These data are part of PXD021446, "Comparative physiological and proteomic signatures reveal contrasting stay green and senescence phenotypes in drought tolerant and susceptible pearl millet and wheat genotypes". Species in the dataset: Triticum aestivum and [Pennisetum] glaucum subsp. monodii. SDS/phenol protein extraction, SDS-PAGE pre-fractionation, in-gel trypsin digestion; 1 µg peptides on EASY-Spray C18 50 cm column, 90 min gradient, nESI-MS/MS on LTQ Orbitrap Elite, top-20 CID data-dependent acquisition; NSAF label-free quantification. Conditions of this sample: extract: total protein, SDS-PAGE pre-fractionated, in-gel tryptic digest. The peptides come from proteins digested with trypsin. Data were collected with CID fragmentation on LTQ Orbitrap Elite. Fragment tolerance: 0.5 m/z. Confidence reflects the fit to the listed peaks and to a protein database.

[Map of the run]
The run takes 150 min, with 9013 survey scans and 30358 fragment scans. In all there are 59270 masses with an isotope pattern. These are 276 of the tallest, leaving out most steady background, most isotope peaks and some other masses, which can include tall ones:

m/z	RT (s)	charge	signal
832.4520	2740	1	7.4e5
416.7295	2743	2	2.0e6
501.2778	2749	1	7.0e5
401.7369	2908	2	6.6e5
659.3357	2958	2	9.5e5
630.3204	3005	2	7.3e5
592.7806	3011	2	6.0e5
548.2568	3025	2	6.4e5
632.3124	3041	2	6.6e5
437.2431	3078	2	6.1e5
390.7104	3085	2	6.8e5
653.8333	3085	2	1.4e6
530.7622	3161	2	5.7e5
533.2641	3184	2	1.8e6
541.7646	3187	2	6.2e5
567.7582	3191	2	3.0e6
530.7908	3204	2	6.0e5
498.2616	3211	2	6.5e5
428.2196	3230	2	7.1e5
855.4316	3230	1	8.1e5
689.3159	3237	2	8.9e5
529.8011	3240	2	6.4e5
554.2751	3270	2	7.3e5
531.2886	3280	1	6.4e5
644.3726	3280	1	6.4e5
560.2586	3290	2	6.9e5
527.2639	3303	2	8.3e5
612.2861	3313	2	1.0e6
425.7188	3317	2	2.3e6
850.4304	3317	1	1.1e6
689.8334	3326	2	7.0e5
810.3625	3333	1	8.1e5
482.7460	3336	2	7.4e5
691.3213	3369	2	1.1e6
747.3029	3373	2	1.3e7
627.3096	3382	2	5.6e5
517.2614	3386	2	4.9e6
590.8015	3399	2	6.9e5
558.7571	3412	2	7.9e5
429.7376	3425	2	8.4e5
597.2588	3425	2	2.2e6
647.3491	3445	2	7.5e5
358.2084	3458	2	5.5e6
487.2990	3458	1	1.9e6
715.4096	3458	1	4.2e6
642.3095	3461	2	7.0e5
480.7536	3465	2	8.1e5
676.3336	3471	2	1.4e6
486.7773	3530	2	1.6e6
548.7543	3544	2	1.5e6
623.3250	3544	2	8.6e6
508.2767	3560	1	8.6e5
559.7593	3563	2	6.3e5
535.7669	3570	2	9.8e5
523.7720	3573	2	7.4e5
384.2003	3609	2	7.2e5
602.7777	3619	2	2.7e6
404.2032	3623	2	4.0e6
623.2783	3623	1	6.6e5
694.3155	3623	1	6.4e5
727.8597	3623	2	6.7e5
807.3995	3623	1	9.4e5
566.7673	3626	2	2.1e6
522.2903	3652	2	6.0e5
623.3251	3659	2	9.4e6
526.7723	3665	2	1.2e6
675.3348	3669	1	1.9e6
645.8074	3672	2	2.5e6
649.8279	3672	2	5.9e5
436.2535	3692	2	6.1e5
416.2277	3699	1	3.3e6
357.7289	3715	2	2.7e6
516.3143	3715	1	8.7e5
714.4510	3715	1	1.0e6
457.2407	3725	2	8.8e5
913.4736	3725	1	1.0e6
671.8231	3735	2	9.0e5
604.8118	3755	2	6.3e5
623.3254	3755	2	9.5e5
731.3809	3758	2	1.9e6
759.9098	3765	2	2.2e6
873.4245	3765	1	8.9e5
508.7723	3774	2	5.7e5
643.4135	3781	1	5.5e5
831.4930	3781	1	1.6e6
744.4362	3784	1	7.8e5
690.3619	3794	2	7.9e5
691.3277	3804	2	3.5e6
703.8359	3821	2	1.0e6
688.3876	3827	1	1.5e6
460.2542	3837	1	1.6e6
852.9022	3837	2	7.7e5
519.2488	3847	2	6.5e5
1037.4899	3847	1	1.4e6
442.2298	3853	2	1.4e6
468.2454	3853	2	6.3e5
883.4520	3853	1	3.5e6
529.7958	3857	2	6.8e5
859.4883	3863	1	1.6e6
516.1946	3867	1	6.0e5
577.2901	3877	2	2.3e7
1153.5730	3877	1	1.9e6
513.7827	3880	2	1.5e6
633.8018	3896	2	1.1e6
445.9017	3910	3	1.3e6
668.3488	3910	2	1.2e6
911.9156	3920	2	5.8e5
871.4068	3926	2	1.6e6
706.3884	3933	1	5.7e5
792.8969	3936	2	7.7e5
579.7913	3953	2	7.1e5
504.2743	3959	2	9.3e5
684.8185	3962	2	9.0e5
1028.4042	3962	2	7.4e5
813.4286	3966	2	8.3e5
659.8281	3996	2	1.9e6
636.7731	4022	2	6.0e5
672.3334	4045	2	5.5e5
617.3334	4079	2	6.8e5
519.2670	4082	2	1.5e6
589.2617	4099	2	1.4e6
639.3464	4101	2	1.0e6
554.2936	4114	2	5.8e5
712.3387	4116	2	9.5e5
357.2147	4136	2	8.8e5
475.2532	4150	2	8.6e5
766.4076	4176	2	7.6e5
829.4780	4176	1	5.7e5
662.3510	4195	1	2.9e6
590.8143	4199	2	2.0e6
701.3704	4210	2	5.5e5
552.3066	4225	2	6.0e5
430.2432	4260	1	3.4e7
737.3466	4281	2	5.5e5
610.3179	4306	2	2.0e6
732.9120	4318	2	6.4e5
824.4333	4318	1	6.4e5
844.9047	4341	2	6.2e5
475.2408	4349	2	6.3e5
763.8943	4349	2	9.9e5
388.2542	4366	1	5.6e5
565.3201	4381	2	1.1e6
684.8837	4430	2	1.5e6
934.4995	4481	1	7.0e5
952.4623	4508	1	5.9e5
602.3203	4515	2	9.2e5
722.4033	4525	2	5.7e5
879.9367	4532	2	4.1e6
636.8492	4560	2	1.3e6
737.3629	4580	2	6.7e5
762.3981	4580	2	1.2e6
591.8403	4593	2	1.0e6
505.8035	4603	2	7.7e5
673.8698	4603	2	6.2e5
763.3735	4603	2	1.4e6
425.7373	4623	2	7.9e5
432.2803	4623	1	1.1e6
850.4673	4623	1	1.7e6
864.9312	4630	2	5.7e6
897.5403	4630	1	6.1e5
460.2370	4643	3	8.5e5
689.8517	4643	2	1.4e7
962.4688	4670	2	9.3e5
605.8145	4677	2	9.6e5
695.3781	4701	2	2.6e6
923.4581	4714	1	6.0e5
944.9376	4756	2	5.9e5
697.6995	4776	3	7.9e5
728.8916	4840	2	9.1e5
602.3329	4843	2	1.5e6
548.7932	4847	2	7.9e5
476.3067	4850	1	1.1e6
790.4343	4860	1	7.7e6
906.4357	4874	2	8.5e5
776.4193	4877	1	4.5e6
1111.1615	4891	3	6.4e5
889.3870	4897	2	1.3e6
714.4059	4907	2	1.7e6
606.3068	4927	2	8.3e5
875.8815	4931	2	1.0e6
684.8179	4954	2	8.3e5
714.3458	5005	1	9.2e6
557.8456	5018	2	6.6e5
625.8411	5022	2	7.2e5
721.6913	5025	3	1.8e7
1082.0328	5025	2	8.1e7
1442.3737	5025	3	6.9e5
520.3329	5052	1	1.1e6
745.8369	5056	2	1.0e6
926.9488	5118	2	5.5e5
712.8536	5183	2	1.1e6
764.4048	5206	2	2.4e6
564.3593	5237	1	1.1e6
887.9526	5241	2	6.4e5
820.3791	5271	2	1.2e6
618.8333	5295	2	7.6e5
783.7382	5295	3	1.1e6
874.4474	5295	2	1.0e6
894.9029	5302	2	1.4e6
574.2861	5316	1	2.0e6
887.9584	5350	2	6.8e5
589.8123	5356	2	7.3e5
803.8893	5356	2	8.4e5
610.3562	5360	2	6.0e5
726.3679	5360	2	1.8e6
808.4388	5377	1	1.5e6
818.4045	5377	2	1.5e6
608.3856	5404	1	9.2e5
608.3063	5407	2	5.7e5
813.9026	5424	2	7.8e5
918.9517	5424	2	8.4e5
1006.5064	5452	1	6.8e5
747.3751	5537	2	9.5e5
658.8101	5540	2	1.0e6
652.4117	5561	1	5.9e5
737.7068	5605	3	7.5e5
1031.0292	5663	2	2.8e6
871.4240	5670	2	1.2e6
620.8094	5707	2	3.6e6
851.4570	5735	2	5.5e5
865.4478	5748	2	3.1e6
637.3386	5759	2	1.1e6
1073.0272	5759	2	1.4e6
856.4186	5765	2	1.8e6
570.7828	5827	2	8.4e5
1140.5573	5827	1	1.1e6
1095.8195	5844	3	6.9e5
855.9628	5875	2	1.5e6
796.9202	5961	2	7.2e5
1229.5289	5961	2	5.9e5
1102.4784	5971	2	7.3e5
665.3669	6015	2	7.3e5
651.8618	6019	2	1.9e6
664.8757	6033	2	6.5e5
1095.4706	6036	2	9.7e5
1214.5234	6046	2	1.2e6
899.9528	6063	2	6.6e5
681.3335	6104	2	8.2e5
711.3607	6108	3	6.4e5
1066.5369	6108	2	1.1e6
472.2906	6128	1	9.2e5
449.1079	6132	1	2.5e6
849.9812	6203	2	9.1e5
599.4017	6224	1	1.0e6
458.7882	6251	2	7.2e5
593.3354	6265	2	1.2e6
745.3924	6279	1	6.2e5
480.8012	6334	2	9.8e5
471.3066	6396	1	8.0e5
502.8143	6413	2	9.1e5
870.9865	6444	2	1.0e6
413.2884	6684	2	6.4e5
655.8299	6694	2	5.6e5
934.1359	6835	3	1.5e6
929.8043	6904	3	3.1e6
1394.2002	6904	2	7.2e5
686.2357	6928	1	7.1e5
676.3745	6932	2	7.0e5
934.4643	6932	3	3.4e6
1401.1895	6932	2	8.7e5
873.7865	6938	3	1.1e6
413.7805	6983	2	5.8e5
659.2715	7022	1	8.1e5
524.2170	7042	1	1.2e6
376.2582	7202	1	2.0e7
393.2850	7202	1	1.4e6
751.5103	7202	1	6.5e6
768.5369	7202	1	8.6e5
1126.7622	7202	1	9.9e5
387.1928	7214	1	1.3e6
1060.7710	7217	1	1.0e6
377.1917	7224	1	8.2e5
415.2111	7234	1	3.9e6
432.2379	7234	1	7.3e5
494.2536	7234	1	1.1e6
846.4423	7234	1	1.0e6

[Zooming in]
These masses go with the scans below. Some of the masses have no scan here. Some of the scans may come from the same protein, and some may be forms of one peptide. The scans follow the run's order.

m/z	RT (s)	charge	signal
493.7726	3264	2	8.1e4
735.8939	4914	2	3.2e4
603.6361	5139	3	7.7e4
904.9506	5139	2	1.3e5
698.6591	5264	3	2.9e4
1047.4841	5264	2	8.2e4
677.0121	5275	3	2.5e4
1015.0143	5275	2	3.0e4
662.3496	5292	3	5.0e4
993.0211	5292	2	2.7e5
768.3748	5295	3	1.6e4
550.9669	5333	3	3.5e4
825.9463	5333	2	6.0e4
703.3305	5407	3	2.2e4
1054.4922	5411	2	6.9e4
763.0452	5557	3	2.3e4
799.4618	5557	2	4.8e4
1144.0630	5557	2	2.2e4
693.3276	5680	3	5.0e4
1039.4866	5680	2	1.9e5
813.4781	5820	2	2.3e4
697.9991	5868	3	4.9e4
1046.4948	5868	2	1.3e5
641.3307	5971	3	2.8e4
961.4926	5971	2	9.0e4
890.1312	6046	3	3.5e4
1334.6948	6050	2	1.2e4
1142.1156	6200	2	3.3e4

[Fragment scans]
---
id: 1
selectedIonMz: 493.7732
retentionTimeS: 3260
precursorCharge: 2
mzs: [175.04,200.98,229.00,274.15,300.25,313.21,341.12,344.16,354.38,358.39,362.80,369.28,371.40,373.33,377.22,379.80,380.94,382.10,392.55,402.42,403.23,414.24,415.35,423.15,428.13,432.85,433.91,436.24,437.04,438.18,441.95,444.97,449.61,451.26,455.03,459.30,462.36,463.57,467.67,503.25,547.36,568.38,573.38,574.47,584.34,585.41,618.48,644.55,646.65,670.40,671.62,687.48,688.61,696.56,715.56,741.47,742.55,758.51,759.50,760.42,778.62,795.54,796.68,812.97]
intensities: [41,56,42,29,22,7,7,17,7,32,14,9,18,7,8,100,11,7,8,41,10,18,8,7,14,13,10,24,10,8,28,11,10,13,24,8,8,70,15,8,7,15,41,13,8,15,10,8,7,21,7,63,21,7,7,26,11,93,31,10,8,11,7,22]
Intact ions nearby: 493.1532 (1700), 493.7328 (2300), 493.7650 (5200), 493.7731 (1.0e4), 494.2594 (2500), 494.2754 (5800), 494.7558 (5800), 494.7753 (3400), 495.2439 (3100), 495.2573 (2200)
Best candidate: DLANK[Carbamyl]QVR, 90%
Source protein: proline--tRNA ligase (LOC123071931, A0A9R1FPG4, Triticum aestivum)
Matched peaks:
175.04,y1
274.15,y2
300.25,b3
379.80,y6²⁺
402.42,y3
403.23,y3 M+1
414.24,b4
568.38,b5-NH3
573.38,y4
574.47,y4 M+1
585.41,b5
670.40,y5-NH3
687.48,y5
688.61,y5 M+1
741.47,y6-NH3
742.55,y6-NH3 M+1
758.51,y6
759.50,y6 M+1
795.54,b7-NH3

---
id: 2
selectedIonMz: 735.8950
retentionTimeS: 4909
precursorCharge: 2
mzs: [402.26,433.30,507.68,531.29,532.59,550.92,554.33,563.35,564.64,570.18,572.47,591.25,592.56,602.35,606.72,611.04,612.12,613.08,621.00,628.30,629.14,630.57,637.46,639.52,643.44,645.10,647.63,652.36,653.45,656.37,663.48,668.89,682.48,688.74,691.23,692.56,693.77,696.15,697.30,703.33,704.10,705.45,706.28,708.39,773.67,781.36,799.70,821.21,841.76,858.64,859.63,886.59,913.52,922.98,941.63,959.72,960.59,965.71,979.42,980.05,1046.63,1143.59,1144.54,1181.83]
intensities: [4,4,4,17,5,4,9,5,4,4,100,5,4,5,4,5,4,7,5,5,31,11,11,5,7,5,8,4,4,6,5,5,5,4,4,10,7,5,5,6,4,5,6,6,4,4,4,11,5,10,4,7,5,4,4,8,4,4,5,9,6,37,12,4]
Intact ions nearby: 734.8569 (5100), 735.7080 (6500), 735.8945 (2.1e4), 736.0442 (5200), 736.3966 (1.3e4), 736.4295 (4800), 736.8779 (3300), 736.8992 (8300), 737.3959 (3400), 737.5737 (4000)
Best candidate: VDIPSTDLVEQVR, 99%
Source protein: proline--tRNA ligase (LOC123071931, A0A9R1FPG4, Triticum aestivum)
Matched peaks:
402.26,y3
531.29,y4
572.47,y10²⁺
629.14,y11²⁺
630.57,y5
858.64,y7
859.63,y7 M+1
941.63,y8-H2O
959.72,y8
960.59,y8 M+1
1046.63,y9
1143.59,y10
1144.54,y10 M+1

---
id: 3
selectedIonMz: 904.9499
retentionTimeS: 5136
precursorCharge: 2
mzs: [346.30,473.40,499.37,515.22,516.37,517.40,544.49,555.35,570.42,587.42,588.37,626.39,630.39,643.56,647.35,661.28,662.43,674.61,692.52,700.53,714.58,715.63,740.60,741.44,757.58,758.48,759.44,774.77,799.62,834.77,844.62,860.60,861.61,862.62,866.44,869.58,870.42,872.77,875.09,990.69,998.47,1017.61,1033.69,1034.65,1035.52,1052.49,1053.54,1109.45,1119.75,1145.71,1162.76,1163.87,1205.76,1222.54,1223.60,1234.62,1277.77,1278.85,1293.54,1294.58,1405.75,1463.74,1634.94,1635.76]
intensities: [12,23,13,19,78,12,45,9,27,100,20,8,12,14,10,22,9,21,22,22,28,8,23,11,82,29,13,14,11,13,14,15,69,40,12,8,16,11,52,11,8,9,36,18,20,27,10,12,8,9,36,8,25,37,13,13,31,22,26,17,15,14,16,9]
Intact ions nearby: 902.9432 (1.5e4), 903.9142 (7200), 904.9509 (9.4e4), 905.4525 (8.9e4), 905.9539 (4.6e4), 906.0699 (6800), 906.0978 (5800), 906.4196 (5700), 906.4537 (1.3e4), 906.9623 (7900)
Best candidate: AFNAQDEEFGIAGLK[Carbamyl]R, 90%
Source protein: a variant or close relative of Elongation factor 1-gamma 2 (CFC21_110084, A0A9R1MMB9, Triticum aestivum)
Matched peaks:
346.30,y2
499.37,y4-NH3
515.22,b5-NH3
516.37,y4
570.42,y5-NH3
587.42,y5
588.37,y5 M+1
630.39,b6-NH3 or y11-H2O²⁺
647.35,b6
700.53,y6
740.60,y7-NH3
741.44,y7-NH3 M+1
757.58,y7
758.48,y7 M+1
869.58,y15²⁺
1033.69,y9
1034.65,y9 M+1
1035.52,b9-NH3
1052.49,b9
1053.54,b9 M+1
1109.45,b10
1145.71,y10-NH3
1162.76,y10
1163.87,y10 M+1
1222.54,b11
1223.60,b11 M+1
1277.77,y11
1278.85,y11 M+1
1293.54,b12
1294.58,b12 M+1
1405.75,y12
1463.74,b14
1634.94,b15
1635.76,b15 M+1

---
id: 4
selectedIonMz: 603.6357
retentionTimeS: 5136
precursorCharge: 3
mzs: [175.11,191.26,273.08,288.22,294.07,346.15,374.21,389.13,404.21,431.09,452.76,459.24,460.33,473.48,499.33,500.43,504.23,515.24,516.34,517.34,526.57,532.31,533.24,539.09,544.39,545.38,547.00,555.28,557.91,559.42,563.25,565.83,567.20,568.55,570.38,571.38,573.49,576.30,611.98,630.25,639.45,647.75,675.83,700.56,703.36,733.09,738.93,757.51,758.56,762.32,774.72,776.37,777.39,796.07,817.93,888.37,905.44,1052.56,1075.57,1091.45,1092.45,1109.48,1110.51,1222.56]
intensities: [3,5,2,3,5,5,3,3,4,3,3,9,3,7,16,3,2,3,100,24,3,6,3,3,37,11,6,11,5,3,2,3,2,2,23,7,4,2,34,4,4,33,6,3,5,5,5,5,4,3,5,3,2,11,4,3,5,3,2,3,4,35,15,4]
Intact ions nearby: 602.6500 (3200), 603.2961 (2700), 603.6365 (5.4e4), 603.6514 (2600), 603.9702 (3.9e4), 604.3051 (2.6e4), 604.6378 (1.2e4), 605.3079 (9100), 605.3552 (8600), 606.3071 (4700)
Same neutral mass as scan 3, at another charge and at about the same time. Shared peaks include scan 3's b9, b10, b11, y2, y4, y6 and y7.
Best candidate: AFNAQDEEFGIAGLK[Carbamyl]R, 90%
Source protein: a variant or close relative of Elongation factor 1-gamma 2 (CFC21_110084, A0A9R1MMB9, Triticum aestivum)
Matched peaks:
175.11,y1
346.15,y2
404.21,b4
452.76,y8²⁺
459.24,y3
460.33,y3 M+1
499.33,y4-NH3
500.43,y4-NH3 M+1
515.24,b5-NH3
516.34,y4
532.31,b5
533.24,b5 M+1
555.28,b10²⁺
570.38,y5-NH3
571.38,y5-NH3 M+1
611.98,b11²⁺
639.45,y11²⁺
647.75,b12²⁺
675.83,b13²⁺
700.56,y6
703.36,y12²⁺
738.93,y13²⁺
757.51,y7
776.37,b7
796.07,y14²⁺
817.93,b15²⁺
888.37,b8-NH3
905.44,b8
1052.56,b9
1091.45,b10-H2O
1092.45,b10-NH3
1109.48,b10
1110.51,b10 M+1
1222.56,b11

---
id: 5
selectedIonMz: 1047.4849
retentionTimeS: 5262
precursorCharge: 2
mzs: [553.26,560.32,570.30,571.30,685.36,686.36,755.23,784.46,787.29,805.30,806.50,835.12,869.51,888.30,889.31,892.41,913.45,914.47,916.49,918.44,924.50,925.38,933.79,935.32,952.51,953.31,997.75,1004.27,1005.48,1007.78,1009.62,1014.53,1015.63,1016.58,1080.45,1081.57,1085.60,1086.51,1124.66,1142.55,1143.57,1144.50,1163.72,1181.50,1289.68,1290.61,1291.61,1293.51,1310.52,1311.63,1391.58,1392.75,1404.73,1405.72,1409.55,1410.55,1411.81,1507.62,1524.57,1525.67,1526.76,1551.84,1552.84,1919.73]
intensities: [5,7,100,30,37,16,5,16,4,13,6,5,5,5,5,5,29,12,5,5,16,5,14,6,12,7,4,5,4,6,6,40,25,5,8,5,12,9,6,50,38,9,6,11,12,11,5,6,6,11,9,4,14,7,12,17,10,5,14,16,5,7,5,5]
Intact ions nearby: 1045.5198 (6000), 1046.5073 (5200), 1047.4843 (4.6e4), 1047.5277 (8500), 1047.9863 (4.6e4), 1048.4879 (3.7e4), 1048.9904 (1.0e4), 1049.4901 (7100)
Best candidate: VEQWM[Oxidation]DFGATEVDPNIAR, 99%
Source protein: Elongation factor 1-gamma 2 (CFC21_110084, A0A9R1MMB9, Triticum aestivum)
Matched peaks:
553.26,y5-NH3
570.30,y5
571.30,y5 M+1
685.36,y6
686.36,y6 M+1
784.46,y7
787.29,b6-H2O
805.30,b6
869.51,y15²⁺
913.45,y8
914.47,y8 M+1
924.50,y16-H2O²⁺ or a7
933.79,y16²⁺
935.32,b7-NH3
952.51,b7
953.31,b7 M+1
1014.53,y9
1015.63,y9 M+1
1080.45,b9
1081.57,b9 M+1
1085.60,y10
1086.51,y10 M+1
1124.66,y11-H2O
1142.55,y11
1143.57,y11 M+1
1181.50,b10
1289.68,y12
1290.61,y12 M+1
1293.51,b11-NH3
1310.52,b11
1391.58,b12-H2O
1392.75,b12-H2O M+1
1404.73,y13
1405.72,y13 M+1
1409.55,b12
1507.62,b13-NH3
1524.57,b13
1525.67,b13 M+1
1551.84,y14
1552.84,y14 M+1
1919.73,b17

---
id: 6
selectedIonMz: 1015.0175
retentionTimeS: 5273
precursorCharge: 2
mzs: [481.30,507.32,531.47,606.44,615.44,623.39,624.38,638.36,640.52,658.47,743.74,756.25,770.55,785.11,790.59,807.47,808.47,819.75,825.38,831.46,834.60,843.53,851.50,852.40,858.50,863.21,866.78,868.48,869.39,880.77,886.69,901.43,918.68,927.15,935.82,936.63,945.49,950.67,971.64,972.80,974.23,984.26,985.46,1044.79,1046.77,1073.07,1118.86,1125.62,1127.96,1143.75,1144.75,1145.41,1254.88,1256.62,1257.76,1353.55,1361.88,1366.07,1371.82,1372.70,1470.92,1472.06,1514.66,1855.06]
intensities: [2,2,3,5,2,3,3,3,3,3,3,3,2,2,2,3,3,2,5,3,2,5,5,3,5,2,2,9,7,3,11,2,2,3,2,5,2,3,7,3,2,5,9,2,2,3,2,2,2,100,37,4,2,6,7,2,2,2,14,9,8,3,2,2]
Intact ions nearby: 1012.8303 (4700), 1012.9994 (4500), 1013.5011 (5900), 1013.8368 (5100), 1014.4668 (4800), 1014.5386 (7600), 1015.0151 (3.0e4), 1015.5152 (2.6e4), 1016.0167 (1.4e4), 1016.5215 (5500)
Best candidate: DNGTK[Carbamyl]VDIPSTDLVEQVR, 50% / [Carbamyl]-DNGTKVDIPSTDLVEQVR, 40%
The doubt is over which residue is modified.
Source protein: proline--tRNA ligase (LOC123071931, A0A9R1FPG4, Triticum aestivum)
Matched peaks (best match):
640.52,b6-H2O
658.47,b6
743.74,y6
868.48,b8-H2O
886.69,b8
1046.77,y9
1125.62,y10-H2O
1143.75,y10
1144.75,y10 M+1
1371.82,y12
1372.70,y12 M+1
1470.92,y13
1472.06,y13 M+1
1855.06,b17

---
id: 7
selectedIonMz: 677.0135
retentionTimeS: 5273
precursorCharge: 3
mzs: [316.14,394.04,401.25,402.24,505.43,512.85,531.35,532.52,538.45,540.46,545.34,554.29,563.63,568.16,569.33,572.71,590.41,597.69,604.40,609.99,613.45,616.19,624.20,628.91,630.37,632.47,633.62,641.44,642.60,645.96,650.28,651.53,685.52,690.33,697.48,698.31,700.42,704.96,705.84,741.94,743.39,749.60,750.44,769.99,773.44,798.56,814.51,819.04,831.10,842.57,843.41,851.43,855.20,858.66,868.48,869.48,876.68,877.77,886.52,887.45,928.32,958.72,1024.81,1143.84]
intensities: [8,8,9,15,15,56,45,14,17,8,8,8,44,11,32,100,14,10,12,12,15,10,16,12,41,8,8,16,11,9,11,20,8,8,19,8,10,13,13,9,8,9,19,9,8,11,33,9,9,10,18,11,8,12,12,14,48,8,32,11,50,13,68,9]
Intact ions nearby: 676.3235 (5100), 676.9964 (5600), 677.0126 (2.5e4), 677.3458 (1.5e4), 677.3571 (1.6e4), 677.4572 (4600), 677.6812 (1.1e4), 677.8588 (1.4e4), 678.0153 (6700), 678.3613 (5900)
Best candidate: DNGTK[Carbamyl]VDIPSTDLVEQVR, 40%
Source protein: proline--tRNA ligase (LOC123071931, A0A9R1FPG4, Triticum aestivum), if the peptide is right
Matched peaks:
402.24,y3
531.35,y4
532.52,y4 M+1
572.71,y10²⁺
628.91,y11²⁺
630.37,y5
700.42,b13²⁺
743.39,y6
773.44,b7
814.51,b15²⁺
858.66,y7
868.48,b8-H2O
869.48,b8-NH3 or b16-H2O²⁺
886.52,b8
887.45,b8 M+1
928.32,b17²⁺

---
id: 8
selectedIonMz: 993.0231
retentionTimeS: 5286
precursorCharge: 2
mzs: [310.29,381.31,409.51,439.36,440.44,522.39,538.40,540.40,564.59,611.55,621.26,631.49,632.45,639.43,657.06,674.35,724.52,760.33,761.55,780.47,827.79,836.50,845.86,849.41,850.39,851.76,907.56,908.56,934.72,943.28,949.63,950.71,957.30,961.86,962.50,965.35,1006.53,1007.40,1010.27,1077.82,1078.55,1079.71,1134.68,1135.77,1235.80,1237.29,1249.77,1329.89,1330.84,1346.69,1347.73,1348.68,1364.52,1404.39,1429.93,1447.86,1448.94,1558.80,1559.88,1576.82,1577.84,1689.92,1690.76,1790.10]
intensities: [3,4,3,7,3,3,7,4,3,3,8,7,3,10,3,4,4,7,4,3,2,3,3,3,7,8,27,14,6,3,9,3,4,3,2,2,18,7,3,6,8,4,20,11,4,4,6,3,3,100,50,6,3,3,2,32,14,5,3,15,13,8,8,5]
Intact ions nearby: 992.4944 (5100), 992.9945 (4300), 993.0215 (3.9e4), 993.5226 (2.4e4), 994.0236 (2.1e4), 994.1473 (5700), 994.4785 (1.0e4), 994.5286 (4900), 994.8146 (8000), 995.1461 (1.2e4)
Best candidate: VPVLETPDGAVFESNAIAR, 99%
Source protein: Elongation factor 1-gamma 2 (CFC21_110084, A0A9R1MMB9, Triticum aestivum)
Matched peaks:
381.31,a4
538.40,b5
611.55,a6
631.49,y6
632.45,y6 M+1
639.43,b6
724.52,y14²⁺
760.33,y7
836.50,y16-H2O²⁺
907.56,y8
908.56,b9
1006.53,y9
1007.40,y9 M+1
1078.55,b11
1079.71,b11 M+1
1134.68,y11
1135.77,y11 M+1
1249.77,y12
1346.69,y13
1347.73,y13 M+1
1447.86,y14
1448.94,y14 M+1
1558.80,y15-H2O
1576.82,y15
1577.84,y15 M+1
1689.92,y16
1690.76,y16 M+1

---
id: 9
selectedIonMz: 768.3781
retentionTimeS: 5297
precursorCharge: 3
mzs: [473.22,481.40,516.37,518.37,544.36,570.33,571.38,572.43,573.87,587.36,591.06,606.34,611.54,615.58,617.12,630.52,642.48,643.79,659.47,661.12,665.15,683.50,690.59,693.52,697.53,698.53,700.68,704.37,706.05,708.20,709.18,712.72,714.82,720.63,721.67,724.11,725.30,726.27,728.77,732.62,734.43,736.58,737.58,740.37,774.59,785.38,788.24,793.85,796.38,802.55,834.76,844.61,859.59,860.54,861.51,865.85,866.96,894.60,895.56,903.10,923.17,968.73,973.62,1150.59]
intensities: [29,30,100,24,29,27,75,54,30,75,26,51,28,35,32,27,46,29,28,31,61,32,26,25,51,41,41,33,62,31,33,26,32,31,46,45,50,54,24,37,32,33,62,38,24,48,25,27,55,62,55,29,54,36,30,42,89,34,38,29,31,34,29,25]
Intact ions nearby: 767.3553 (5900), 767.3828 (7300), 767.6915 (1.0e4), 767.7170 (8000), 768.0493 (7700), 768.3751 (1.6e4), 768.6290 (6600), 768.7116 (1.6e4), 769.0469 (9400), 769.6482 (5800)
Best candidate: LGYM[Oxidation]PYNAQSEEFGIAGLK[Carbamyl]R, 30%
Source protein: Elongation factor 1-gamma 2 (CFC21_110084, A0A9R1MMB9, Triticum aestivum), if the peptide is right
Matched peaks:
481.40,b4
516.37,y4
570.33,y5-NH3 or y15-H2O³⁺
571.38,b10²⁺
587.36,y5
700.68,y6 or b12²⁺
725.30,y13²⁺
802.55,b14²⁺
894.60,b16²⁺
903.10,y16-H2O²⁺
923.17,b17²⁺

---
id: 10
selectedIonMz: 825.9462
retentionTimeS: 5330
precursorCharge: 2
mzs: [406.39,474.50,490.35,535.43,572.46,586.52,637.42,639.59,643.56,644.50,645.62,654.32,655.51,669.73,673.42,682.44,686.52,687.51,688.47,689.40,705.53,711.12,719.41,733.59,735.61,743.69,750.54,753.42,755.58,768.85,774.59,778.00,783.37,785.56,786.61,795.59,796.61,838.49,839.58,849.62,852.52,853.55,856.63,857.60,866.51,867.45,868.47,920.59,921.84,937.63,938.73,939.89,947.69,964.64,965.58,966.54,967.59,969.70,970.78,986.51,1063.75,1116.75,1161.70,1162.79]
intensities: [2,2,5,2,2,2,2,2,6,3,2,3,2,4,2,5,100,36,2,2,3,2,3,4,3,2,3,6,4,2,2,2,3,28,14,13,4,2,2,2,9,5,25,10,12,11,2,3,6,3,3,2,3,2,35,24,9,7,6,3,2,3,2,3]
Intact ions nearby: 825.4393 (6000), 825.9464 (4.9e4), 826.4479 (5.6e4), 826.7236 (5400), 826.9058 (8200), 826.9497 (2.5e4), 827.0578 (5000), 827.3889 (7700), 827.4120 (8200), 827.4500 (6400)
Best candidate: IYEEFLAVPVSK[Carbamyl]GR, 85%
Source protein: proline--tRNA ligase (LOC123071931, A0A9R1FPG4, Triticum aestivum)
Matched peaks:
490.35,y4
572.46,y5-NH3
682.44,b5
686.52,y6
687.51,y6 M+1
785.56,y7
786.61,y7 M+1
795.59,b6
796.61,b6 M+1
856.63,y8
857.60,y8 M+1
866.51,b7
937.63,a8
947.69,b8-H2O
965.58,b8
966.54,b8 M+1
969.70,y9
970.78,y9 M+1
1116.75,y10
1161.70,b10

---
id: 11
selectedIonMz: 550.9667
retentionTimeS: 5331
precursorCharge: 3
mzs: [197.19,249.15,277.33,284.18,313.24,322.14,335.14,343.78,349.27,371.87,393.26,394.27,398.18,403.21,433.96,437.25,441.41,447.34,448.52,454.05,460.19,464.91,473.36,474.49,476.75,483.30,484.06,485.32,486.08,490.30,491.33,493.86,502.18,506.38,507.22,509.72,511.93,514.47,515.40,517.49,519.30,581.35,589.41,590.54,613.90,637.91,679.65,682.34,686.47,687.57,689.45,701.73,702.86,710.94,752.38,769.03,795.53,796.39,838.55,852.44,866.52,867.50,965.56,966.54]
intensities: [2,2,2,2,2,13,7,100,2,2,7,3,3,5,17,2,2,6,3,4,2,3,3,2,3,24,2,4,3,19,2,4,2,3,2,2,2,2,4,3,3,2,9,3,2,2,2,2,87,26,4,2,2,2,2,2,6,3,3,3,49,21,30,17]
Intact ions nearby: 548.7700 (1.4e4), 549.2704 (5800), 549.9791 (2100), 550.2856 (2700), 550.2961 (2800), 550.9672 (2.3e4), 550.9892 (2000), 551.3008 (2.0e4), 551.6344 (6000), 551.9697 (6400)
Same neutral mass as scan 10, in a different charge state and at about the same time. Recurring here: that scan's b6, b7, b8, y4 and y6.
Best candidate: IYEEFLAVPVSK[Carbamyl]GR, 90%
Source protein: proline--tRNA ligase (LOC123071931, A0A9R1FPG4, Triticum aestivum)
Matched peaks:
343.78,y6²⁺
393.26,y7²⁺
403.21,y3
433.96,b7²⁺
473.36,y4-NH3
483.30,b8²⁺
485.32,y9²⁺
490.30,y4
491.33,y4 M+1
581.35,b10²⁺
589.41,y5
590.54,y5 M+1
686.47,y6
687.57,y6 M+1
795.53,b6
796.39,b6 M+1
866.52,b7
867.50,b7 M+1
965.56,b8
966.54,b8 M+1

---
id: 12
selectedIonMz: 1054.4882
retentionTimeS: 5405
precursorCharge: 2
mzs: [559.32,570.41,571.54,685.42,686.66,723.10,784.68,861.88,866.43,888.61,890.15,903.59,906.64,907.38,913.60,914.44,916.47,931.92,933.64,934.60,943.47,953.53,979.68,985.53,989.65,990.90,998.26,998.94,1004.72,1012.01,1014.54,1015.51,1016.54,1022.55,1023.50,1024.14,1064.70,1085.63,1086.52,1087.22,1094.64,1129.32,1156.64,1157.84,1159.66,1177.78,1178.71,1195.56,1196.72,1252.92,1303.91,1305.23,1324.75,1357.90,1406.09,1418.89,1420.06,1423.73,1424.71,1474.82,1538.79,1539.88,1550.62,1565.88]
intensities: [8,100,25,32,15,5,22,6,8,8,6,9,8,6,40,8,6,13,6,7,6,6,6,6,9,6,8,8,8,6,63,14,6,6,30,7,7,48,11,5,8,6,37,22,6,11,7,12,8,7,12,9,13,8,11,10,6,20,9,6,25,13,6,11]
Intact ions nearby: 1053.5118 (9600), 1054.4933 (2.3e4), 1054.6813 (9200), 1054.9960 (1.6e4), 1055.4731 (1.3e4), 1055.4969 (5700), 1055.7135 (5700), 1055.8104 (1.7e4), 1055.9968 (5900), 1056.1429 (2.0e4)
Best candidate: VEQWM[Oxidation]DFAATEVDPNIAR, 98%
Source protein: a variant or close relative of Elongation factor 1-gamma 2 (CFC21_110084, A0A9R1MMB9, Triticum aestivum)
Matched peaks:
570.41,y5
571.54,y5 M+1
685.42,y6
784.68,y7
913.60,y8
914.44,y8 M+1
934.60,b7-H2O
1014.54,y9
1015.51,y9 M+1
1023.50,b8
1085.63,y10
1086.52,y10 M+1
1094.64,b9
1156.64,y11
1157.84,y11 M+1
1195.56,b10
1196.72,b10 M+1
1303.91,y12
1324.75,b11
1418.89,y13
1420.06,y13 M+1
1423.73,b12
1424.71,b12 M+1
1538.79,b13
1539.88,b13 M+1
1565.88,y14

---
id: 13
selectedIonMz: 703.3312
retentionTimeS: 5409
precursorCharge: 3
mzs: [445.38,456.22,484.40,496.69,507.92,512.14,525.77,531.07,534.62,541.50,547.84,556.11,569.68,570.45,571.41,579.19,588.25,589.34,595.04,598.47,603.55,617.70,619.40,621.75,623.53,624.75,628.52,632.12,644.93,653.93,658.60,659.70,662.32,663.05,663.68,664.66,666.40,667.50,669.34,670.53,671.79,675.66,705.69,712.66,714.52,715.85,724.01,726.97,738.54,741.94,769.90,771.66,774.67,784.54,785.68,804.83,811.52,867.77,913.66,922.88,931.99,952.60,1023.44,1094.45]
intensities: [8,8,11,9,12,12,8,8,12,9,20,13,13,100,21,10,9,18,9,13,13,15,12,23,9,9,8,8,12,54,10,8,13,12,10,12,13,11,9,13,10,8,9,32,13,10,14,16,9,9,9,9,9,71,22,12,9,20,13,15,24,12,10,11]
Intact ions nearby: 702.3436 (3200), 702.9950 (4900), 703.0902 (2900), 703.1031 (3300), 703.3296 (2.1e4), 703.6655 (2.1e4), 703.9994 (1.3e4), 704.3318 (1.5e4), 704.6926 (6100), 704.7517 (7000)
Same neutral mass as scan 12, at another charge and at about the same time. Recurring here: scan 12's b8, b9, y5, y7 and y8.
Best candidate: VEQWM[Oxidation]DFAATEVDPNIAR, 90%
Source protein: a variant or close relative of Elongation factor 1-gamma 2 (CFC21_110084, A0A9R1MMB9, Triticum aestivum)
Matched peaks:
507.92,y9²⁺
547.84,b9²⁺
570.45,y5
571.41,y5 M+1
579.19,y11²⁺
598.47,b10²⁺
653.93,b11-H2O²⁺
663.05,b11²⁺
712.66,b12²⁺
769.90,b13²⁺
784.54,y7
785.68,y7 M+1
913.66,y8
952.60,b7
1023.44,b8
1094.45,b9

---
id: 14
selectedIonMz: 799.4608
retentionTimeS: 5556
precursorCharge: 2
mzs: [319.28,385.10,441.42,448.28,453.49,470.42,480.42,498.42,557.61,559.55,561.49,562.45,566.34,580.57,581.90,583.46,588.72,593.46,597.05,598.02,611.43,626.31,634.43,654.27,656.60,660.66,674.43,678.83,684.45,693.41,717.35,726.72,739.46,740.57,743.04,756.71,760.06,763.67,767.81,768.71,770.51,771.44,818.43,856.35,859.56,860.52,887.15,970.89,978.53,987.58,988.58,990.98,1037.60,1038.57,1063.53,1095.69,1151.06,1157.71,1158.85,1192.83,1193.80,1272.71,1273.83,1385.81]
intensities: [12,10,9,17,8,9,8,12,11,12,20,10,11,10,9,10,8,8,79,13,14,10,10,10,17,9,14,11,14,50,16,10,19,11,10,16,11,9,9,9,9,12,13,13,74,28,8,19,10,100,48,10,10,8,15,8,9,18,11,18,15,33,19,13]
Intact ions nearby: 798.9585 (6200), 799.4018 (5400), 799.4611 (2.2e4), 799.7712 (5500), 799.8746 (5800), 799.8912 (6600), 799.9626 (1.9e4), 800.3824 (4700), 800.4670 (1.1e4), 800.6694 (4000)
Best candidate: VLLDGIQANLLETAK, 99%
Source protein: a variant or close relative of proline--tRNA ligase (LOC123071931, A0A9R1FPG4, Triticum aestivum)
Matched peaks:
319.28,y3
441.42,b4
448.28,y4
470.42,a5
480.42,b5-H2O
498.42,b5
561.49,y5
562.45,y5 M+1
583.46,a6
593.46,b6-H2O
611.43,b6
674.43,y6
693.41,y13²⁺
739.46,b7
740.57,b7 M+1
770.51,y7-H2O
771.44,y7-NH3
859.56,y8
860.52,y8 M+1
987.58,y9
988.58,y9 M+1
1037.60,b10
1157.71,y11
1158.85,y11 M+1
1272.71,y12
1273.83,y12 M+1
1385.81,y13

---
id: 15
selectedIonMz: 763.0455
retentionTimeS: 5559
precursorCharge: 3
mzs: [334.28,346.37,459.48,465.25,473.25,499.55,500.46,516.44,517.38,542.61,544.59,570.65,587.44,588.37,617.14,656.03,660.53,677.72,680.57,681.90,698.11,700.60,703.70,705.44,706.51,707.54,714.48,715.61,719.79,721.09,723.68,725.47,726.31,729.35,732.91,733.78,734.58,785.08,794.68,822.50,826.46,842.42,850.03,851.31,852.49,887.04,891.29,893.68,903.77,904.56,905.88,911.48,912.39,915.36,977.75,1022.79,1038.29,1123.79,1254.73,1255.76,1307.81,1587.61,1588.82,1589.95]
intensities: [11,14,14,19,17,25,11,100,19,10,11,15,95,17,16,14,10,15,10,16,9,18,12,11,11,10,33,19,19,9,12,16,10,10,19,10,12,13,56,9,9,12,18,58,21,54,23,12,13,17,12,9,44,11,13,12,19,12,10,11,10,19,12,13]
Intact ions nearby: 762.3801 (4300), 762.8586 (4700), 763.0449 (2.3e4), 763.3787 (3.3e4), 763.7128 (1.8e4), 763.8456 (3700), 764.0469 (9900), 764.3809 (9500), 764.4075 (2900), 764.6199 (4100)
Best candidate: LGYMPYNAQSEEFGIAGLK[Carbamyl]R, 90%
Source protein: Elongation factor 1-gamma 2 (CFC21_110084, A0A9R1MMB9, Triticum aestivum)
Matched peaks:
334.28,b3
346.37,y2
459.48,y3
465.25,b4
516.44,y4
517.38,y4 M+1
587.44,y5
588.37,y5 M+1
680.57,y12-H2O²⁺
700.60,y6
794.68,b14²⁺
851.31,b15²⁺
904.56,y8
912.39,y16²⁺
915.36,b17²⁺
977.75,y17²⁺
1254.73,b11
1587.61,b14

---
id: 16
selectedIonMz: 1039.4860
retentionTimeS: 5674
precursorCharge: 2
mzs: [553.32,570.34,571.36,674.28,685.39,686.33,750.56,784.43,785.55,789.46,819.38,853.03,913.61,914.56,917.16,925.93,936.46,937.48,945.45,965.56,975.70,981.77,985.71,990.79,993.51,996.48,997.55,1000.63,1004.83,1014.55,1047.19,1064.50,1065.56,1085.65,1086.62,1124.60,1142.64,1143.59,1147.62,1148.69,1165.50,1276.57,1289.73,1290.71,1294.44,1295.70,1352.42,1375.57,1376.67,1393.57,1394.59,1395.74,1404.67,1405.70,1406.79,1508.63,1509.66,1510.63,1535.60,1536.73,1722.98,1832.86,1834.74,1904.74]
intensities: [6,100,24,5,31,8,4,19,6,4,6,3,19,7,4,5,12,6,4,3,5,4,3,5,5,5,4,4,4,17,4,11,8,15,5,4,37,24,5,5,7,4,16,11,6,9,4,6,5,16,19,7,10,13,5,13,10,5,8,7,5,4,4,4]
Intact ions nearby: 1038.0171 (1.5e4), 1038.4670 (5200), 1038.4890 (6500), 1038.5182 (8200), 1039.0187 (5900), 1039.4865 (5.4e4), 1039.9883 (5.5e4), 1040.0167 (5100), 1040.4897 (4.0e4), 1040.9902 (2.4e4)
Relative to scan 5, the neutral mass is about 16.00 Da lighter. Shared peaks include scan 5's y6, y7, y8, y9, y10, y11, y12 and y13. Moved by the same mass: scan 5's b6 to 789.46, b7 to 936.46, b9 to 1064.50, b10 to 1165.50, b11 to 1294.44.
Best candidate: VEQWMDFGATEVDPNIAR, 99%
Source protein: Elongation factor 1-gamma 2 (CFC21_110084, A0A9R1MMB9, Triticum aestivum)
Matched peaks:
553.32,y5-NH3
570.34,y5
571.36,y5 M+1
674.28,b5
685.39,y6
686.33,y6 M+1
784.43,y7
785.55,y7 M+1
789.46,b6
913.61,y8
914.56,y8 M+1
936.46,b7
937.48,b7 M+1
965.56,a8
993.51,b8
996.48,y9-H2O
1014.55,y9
1064.50,b9
1065.56,b9 M+1
1085.65,y10
1086.62,y10 M+1
1124.60,y11-H2O
1142.64,y11
1143.59,y11 M+1
1147.62,b10-H2O
1148.69,b10-H2O M+1
1165.50,b10
1276.57,b11-H2O
1289.73,y12
1290.71,y12 M+1
1294.44,b11
1375.57,b12-H2O
1393.57,b12
1404.67,y13
1508.63,b13
1509.66,b13 M+1
1535.60,y14
1536.73,y14 M+1

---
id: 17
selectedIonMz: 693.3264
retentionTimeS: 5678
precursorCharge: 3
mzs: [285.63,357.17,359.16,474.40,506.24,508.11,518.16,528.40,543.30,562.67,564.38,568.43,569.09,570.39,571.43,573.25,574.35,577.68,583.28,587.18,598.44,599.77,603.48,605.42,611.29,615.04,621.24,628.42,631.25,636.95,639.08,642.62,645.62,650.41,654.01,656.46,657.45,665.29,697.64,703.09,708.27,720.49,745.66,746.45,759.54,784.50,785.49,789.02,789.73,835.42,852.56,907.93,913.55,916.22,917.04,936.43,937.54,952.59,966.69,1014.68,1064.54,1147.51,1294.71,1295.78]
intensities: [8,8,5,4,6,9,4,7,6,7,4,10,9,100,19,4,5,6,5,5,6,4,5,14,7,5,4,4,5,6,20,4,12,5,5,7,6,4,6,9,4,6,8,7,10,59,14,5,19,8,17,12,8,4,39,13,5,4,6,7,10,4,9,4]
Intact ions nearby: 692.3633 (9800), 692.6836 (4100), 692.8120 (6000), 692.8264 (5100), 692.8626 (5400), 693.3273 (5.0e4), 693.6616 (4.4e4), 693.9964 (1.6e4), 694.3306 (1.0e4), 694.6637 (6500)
The same neutral mass as scan 16, at another charge and at about the same time. Shared peaks include scan 16's b7, b9, b11, y5, y7, y8 and y9.
Best candidate: VEQWMDFGATEVDPNIAR, 99%
Source protein: Elongation factor 1-gamma 2 (CFC21_110084, A0A9R1MMB9, Triticum aestivum)
Matched peaks:
357.17,b3
508.11,y9²⁺
570.39,y5
571.43,y5 M+1
574.35,b10-H2O²⁺
583.28,b10²⁺
639.08,b11-H2O²⁺
645.62,y12²⁺
703.09,y13²⁺
759.54,y14-H2O²⁺
784.50,y7
785.49,y7 M+1
852.56,y15-H2O²⁺
907.93,b16-H2O²⁺
913.55,y8
917.04,b16²⁺
936.43,b7
937.54,b7 M+1
952.59,b17²⁺
1014.68,y9
1064.54,b9
1147.51,b10-H2O
1294.71,b11
1295.78,b11 M+1

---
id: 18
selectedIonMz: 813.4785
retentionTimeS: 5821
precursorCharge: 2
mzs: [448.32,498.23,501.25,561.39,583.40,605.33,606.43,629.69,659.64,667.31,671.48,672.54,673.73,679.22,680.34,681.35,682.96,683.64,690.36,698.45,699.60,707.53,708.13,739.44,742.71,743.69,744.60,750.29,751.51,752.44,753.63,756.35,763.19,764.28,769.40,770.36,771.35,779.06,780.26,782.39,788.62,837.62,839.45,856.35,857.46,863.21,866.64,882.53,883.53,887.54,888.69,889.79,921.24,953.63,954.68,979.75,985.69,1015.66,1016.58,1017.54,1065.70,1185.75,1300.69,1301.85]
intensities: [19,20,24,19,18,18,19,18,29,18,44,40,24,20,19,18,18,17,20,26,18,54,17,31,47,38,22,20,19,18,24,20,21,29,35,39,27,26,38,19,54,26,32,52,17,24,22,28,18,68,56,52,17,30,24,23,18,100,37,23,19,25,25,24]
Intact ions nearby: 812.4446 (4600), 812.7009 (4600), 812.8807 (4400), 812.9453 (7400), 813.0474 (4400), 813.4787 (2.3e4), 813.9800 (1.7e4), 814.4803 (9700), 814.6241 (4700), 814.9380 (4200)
Best candidate: VLLDGIQVNLLETAK, 99%
Source protein: proline--tRNA ligase (LOC123071931, A0A9R1FPG4, Triticum aestivum)
Matched peaks:
448.32,y4
498.23,b5
561.39,y5
583.40,a6
707.53,y13²⁺
739.44,b7
788.62,y7
887.54,y8
1015.66,y9
1016.58,y9 M+1
1065.70,b10
1185.75,y11
1300.69,y12
1301.85,y12 M+1

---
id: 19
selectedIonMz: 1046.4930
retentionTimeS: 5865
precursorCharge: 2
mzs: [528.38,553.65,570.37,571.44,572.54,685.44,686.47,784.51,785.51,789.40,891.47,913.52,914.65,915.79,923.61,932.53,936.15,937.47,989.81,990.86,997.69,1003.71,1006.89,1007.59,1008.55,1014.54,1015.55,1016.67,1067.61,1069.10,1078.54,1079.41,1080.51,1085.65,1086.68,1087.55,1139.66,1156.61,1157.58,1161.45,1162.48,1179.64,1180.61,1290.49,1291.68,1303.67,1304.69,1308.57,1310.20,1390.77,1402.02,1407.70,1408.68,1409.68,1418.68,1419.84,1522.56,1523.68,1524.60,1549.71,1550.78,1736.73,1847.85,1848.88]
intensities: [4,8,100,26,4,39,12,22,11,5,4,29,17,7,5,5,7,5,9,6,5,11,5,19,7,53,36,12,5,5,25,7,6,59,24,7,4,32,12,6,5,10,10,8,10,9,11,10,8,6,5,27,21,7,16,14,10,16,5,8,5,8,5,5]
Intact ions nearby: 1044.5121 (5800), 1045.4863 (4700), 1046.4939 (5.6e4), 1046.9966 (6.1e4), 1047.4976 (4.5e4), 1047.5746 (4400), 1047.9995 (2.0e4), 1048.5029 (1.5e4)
Compared with scan 12, the neutral mass is about 15.99 Da lighter. Recurring here: that scan's y6, y7, y8, y9, y10, y11, y12 and y13. Shifted by that mass: that scan's b8 to 1007.59, b9 to 1078.54, b10 to 1179.64, b11 to 1308.57, b12 to 1407.70.
Best candidate: VEQWMDFAATEVDPNIAR, 99%
Source protein: a variant or close relative of Elongation factor 1-gamma 2 (CFC21_110084, A0A9R1MMB9, Triticum aestivum)
Matched peaks:
570.37,y5
571.44,y5 M+1
685.44,y6
686.47,y6 M+1
784.51,y7
785.51,y7 M+1
789.40,b6
913.52,y8
914.65,y8 M+1
923.61,y16-H2O²⁺
932.53,y16²⁺
1007.59,b8
1008.55,b8 M+1
1014.54,y9
1015.55,y9 M+1
1067.61,y10-H2O
1078.54,b9
1079.41,b9 M+1
1085.65,y10
1086.68,y10 M+1
1139.66,y11-NH3
1156.61,y11
1157.58,y11 M+1
1161.45,b10-H2O
1179.64,b10
1291.68,b11-NH3
1303.67,y12
1308.57,b11
1390.77,b12-NH3
1407.70,b12
1408.68,b12 M+1
1418.68,y13
1419.84,y13 M+1
1522.56,b13
1549.71,y14
1550.78,y14 M+1

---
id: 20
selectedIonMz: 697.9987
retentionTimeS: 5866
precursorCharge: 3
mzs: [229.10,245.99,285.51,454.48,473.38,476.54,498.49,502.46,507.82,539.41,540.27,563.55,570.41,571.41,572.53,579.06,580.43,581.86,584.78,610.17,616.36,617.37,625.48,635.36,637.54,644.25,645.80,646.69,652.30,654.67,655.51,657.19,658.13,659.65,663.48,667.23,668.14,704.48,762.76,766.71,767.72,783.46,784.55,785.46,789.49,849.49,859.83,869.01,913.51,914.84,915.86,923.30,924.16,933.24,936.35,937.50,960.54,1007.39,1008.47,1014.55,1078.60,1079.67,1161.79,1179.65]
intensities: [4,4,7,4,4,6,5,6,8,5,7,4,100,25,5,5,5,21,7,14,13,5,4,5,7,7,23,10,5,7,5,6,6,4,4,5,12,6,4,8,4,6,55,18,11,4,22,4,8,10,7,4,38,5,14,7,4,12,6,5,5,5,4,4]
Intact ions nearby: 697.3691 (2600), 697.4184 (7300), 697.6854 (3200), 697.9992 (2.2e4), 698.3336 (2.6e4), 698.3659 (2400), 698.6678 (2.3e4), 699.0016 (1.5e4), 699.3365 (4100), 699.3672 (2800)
The same neutral mass as scan 19, at another charge and at about the same time. Recurring here: that scan's b6, b8, b9, b10, y5, y7, y8 and y9.
Best candidate: VEQWMDFAATEVDPNIAR, 99%
Source protein: a variant or close relative of Elongation factor 1-gamma 2 (CFC21_110084, A0A9R1MMB9, Triticum aestivum)
Matched peaks:
473.38,y4
507.82,y9²⁺
570.41,y5
571.41,y5 M+1
579.06,y11²⁺
645.80,b11-H2O²⁺
704.48,b12²⁺
784.55,y7
785.46,y7 M+1
789.49,b6
859.83,y15-H2O²⁺ or y15-NH3²⁺
913.51,y8
914.84,b16-H2O²⁺
924.16,b16²⁺
936.35,b7
937.50,b7 M+1
1007.39,b8
1008.47,b8 M+1
1014.55,y9
1078.60,b9
1179.65,b10

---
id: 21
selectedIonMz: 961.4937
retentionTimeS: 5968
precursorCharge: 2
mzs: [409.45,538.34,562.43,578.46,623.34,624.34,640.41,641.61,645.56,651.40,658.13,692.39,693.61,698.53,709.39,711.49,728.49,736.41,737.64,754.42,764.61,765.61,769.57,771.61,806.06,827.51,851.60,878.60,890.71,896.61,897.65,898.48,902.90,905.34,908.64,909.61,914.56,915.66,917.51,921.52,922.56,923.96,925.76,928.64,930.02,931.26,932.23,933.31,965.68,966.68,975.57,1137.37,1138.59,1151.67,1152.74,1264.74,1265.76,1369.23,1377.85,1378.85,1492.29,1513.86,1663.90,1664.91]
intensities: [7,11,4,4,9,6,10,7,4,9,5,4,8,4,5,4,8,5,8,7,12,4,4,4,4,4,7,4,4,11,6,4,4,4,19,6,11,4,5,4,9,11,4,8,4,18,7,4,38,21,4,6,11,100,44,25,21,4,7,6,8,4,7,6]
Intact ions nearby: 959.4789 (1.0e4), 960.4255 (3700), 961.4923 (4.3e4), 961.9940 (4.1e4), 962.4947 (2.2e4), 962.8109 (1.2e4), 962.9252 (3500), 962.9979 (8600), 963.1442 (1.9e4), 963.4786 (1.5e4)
Best candidate: [Carbamyl]-SKGDNLLWGGSLIEYAR, 80% / SK[Carbamyl]GDNLLWGGSLIEYAR, 5%
The doubt is over which residue is modified.
Source protein: Elongation factor 1-gamma 2 (CFC21_110084, A0A9R1MMB9, Triticum aestivum)
Matched peaks (best match):
409.45,y3
538.34,y4
640.41,b6-H2O
651.40,y5
754.42,b7-NH3
764.61,y6
765.61,y6 M+1
771.61,b7
851.60,y7
890.71,y8-H2O
896.61,y16²⁺
908.64,y8
909.61,y8 M+1
965.68,y9
966.68,y9 M+1
1151.67,y10
1152.74,y10 M+1
1264.74,y11
1265.76,y11 M+1
1377.85,y12
1378.85,y12 M+1
1513.86,b14
1663.90,y15
1664.91,y15 M+1

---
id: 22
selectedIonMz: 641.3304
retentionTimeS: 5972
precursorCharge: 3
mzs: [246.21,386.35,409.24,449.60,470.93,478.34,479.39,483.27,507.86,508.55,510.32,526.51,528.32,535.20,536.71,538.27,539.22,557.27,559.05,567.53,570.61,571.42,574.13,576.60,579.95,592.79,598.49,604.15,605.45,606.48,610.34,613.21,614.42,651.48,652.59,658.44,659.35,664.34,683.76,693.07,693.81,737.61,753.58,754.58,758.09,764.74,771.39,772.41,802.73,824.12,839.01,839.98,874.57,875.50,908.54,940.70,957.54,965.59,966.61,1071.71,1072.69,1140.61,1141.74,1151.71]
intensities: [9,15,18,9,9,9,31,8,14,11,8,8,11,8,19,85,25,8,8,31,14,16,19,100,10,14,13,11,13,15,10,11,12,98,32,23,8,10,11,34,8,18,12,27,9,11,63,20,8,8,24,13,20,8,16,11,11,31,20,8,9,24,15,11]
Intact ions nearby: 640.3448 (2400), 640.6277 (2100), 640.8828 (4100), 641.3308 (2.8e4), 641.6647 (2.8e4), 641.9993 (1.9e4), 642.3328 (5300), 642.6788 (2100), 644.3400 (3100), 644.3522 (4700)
Best candidate: SK[Carbamyl]GDNLLWGGSLIEYAR, 80% / [Carbamyl]-SKGDNLLWGGSLIEYAR, 10%
The doubt is over which residue is modified.
Source protein: Elongation factor 1-gamma 2 (CFC21_110084, A0A9R1MMB9, Triticum aestivum)
Matched peaks (best match):
246.21,y2
386.35,b7²⁺
409.24,y3
479.39,b8²⁺
483.27,y9²⁺
507.86,b9²⁺
538.27,y4
539.22,y4 M+1
567.53,y10-H2O²⁺
576.60,y10²⁺
579.95,b11²⁺
651.48,y5
652.59,y5 M+1
658.44,b6
659.35,b6 M+1
693.07,b13²⁺
771.39,b7
772.41,b7 M+1
839.01,b15²⁺
874.57,b16²⁺
908.54,y8
957.54,b8
965.59,y9
966.61,y9 M+1
1071.71,b10
1140.61,b11-H2O
1141.74,b11-H2O M+1
1151.71,y10

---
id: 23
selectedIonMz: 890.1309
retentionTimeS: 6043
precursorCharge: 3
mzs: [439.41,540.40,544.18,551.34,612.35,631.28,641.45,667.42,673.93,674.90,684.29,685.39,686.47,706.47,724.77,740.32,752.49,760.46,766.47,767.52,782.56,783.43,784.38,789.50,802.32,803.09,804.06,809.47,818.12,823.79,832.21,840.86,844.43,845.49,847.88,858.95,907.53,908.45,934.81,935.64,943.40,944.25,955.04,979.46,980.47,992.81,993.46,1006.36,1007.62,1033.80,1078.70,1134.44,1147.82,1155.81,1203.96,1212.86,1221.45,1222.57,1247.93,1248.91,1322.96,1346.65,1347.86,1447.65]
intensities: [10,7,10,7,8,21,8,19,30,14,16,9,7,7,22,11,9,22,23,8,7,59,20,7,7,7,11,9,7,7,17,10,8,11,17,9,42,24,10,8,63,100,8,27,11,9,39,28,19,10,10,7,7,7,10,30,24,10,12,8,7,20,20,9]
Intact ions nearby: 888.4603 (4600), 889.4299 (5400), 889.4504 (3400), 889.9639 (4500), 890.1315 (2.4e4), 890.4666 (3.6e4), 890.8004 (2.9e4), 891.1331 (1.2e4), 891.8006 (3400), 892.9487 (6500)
Compared with scan 8, the neutral mass is about 683.34 Da heavier. The peaks in common include that scan's y6, y7, y8, y9, y11, y13, y14 and y14²⁺. Shifted by that mass: that scan's b5 to 1221.45 (b11 here).
Best candidate: MNPLGK[Carbamyl]VPVLETPDGAVFESNAIAR, 85%
Source protein: Elongation factor 1-gamma 2 (CFC21_110084, A0A9R1MMB9, Triticum aestivum)
Matched peaks:
544.18,y5
631.28,y6
673.93,y13²⁺
684.29,b6
685.39,b6 M+1
724.77,y14²⁺
760.46,y7
783.43,b7
784.38,b7 M+1
832.21,b16²⁺
845.49,y16²⁺
907.53,y8
908.45,y8 M+1
943.40,y18²⁺
955.04,b18²⁺
979.46,b9
980.47,b9 M+1
993.46,y19²⁺
1006.36,y9
1078.70,y20²⁺
1134.44,y11
1155.81,b22²⁺
1221.45,b11
1222.57,b11 M+1
1247.93,b24²⁺
1346.65,y13
1447.65,y14

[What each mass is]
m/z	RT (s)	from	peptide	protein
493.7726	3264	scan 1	DLANK[Carbamyl]QVR	proline--tRNA ligase (A0A9R1FPG4)
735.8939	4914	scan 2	VDIPSTDLVEQVR	proline--tRNA ligase (A0A9R1FPG4)
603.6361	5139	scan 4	AFNAQDEEFGIAGLK[Carbamyl]R	a variant or close relative of Elongation factor 1-gamma 2 (A0A9R1MMB9)
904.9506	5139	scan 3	AFNAQDEEFGIAGLK[Carbamyl]R	a variant or close relative of Elongation factor 1-gamma 2 (A0A9R1MMB9)
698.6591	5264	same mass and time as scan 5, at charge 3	VEQWM[Oxidation]DFGATEVDPNIAR	Elongation factor 1-gamma 2 (A0A9R1MMB9)
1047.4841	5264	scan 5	VEQWM[Oxidation]DFGATEVDPNIAR	Elongation factor 1-gamma 2 (A0A9R1MMB9)
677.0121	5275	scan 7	DNGTK[Carbamyl]VDIPSTDLVEQVR (only a guess)	proline--tRNA ligase (A0A9R1FPG4), if the peptide is right
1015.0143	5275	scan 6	DNGTK[Carbamyl]VDIPSTDLVEQVR (site uncertain)	proline--tRNA ligase (A0A9R1FPG4)
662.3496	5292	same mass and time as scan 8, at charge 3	VPVLETPDGAVFESNAIAR	Elongation factor 1-gamma 2 (A0A9R1MMB9)
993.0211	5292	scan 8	VPVLETPDGAVFESNAIAR	Elongation factor 1-gamma 2 (A0A9R1MMB9)
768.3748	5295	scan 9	LGYM[Oxidation]PYNAQSEEFGIAGLK[Carbamyl]R (only a guess)	Elongation factor 1-gamma 2 (A0A9R1MMB9), if the peptide is right
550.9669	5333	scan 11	IYEEFLAVPVSK[Carbamyl]GR	proline--tRNA ligase (A0A9R1FPG4)
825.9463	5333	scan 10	IYEEFLAVPVSK[Carbamyl]GR	proline--tRNA ligase (A0A9R1FPG4)
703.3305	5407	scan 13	VEQWM[Oxidation]DFAATEVDPNIAR	a variant or close relative of Elongation factor 1-gamma 2 (A0A9R1MMB9)
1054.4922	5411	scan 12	VEQWM[Oxidation]DFAATEVDPNIAR	a variant or close relative of Elongation factor 1-gamma 2 (A0A9R1MMB9)
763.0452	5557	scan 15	LGYMPYNAQSEEFGIAGLK[Carbamyl]R	Elongation factor 1-gamma 2 (A0A9R1MMB9)
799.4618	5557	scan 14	VLLDGIQANLLETAK	a variant or close relative of proline--tRNA ligase (A0A9R1FPG4)
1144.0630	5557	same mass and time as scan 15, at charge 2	LGYMPYNAQSEEFGIAGLK[Carbamyl]R	Elongation factor 1-gamma 2 (A0A9R1MMB9)
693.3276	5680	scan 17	VEQWMDFGATEVDPNIAR	Elongation factor 1-gamma 2 (A0A9R1MMB9)
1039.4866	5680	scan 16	VEQWMDFGATEVDPNIAR	Elongation factor 1-gamma 2 (A0A9R1MMB9)
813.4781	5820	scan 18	VLLDGIQVNLLETAK	proline--tRNA ligase (A0A9R1FPG4)
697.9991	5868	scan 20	VEQWMDFAATEVDPNIAR	a variant or close relative of Elongation factor 1-gamma 2 (A0A9R1MMB9)
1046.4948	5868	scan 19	VEQWMDFAATEVDPNIAR	a variant or close relative of Elongation factor 1-gamma 2 (A0A9R1MMB9)
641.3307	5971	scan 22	SK[Carbamyl]GDNLLWGGSLIEYAR (site uncertain)	Elongation factor 1-gamma 2 (A0A9R1MMB9)
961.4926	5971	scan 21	[Carbamyl]-SKGDNLLWGGSLIEYAR (site uncertain)	Elongation factor 1-gamma 2 (A0A9R1MMB9)
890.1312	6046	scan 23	MNPLGK[Carbamyl]VPVLETPDGAVFESNAIAR	Elongation factor 1-gamma 2 (A0A9R1MMB9)
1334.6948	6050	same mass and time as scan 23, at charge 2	MNPLGK[Carbamyl]VPVLETPDGAVFESNAIAR	Elongation factor 1-gamma 2 (A0A9R1MMB9)
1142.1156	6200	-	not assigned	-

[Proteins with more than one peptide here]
- Scans 1, 2, 6, 10, 11, 14 and 18: 6 peptides of proline--tRNA ligase (LOC123071931, A0A9R1FPG4, Triticum aestivum) or of its close relatives. Scan 7 may belong here too.
- Scans 3, 4, 5, 8, 12, 13, 15, 16, 17, 19, 20, 21, 22 and 23: 7 peptides of Elongation factor 1-gamma 2 (CFC21_110084, A0A9R1MMB9, Triticum aestivum) or of its close relatives. Scan 9 may belong here too.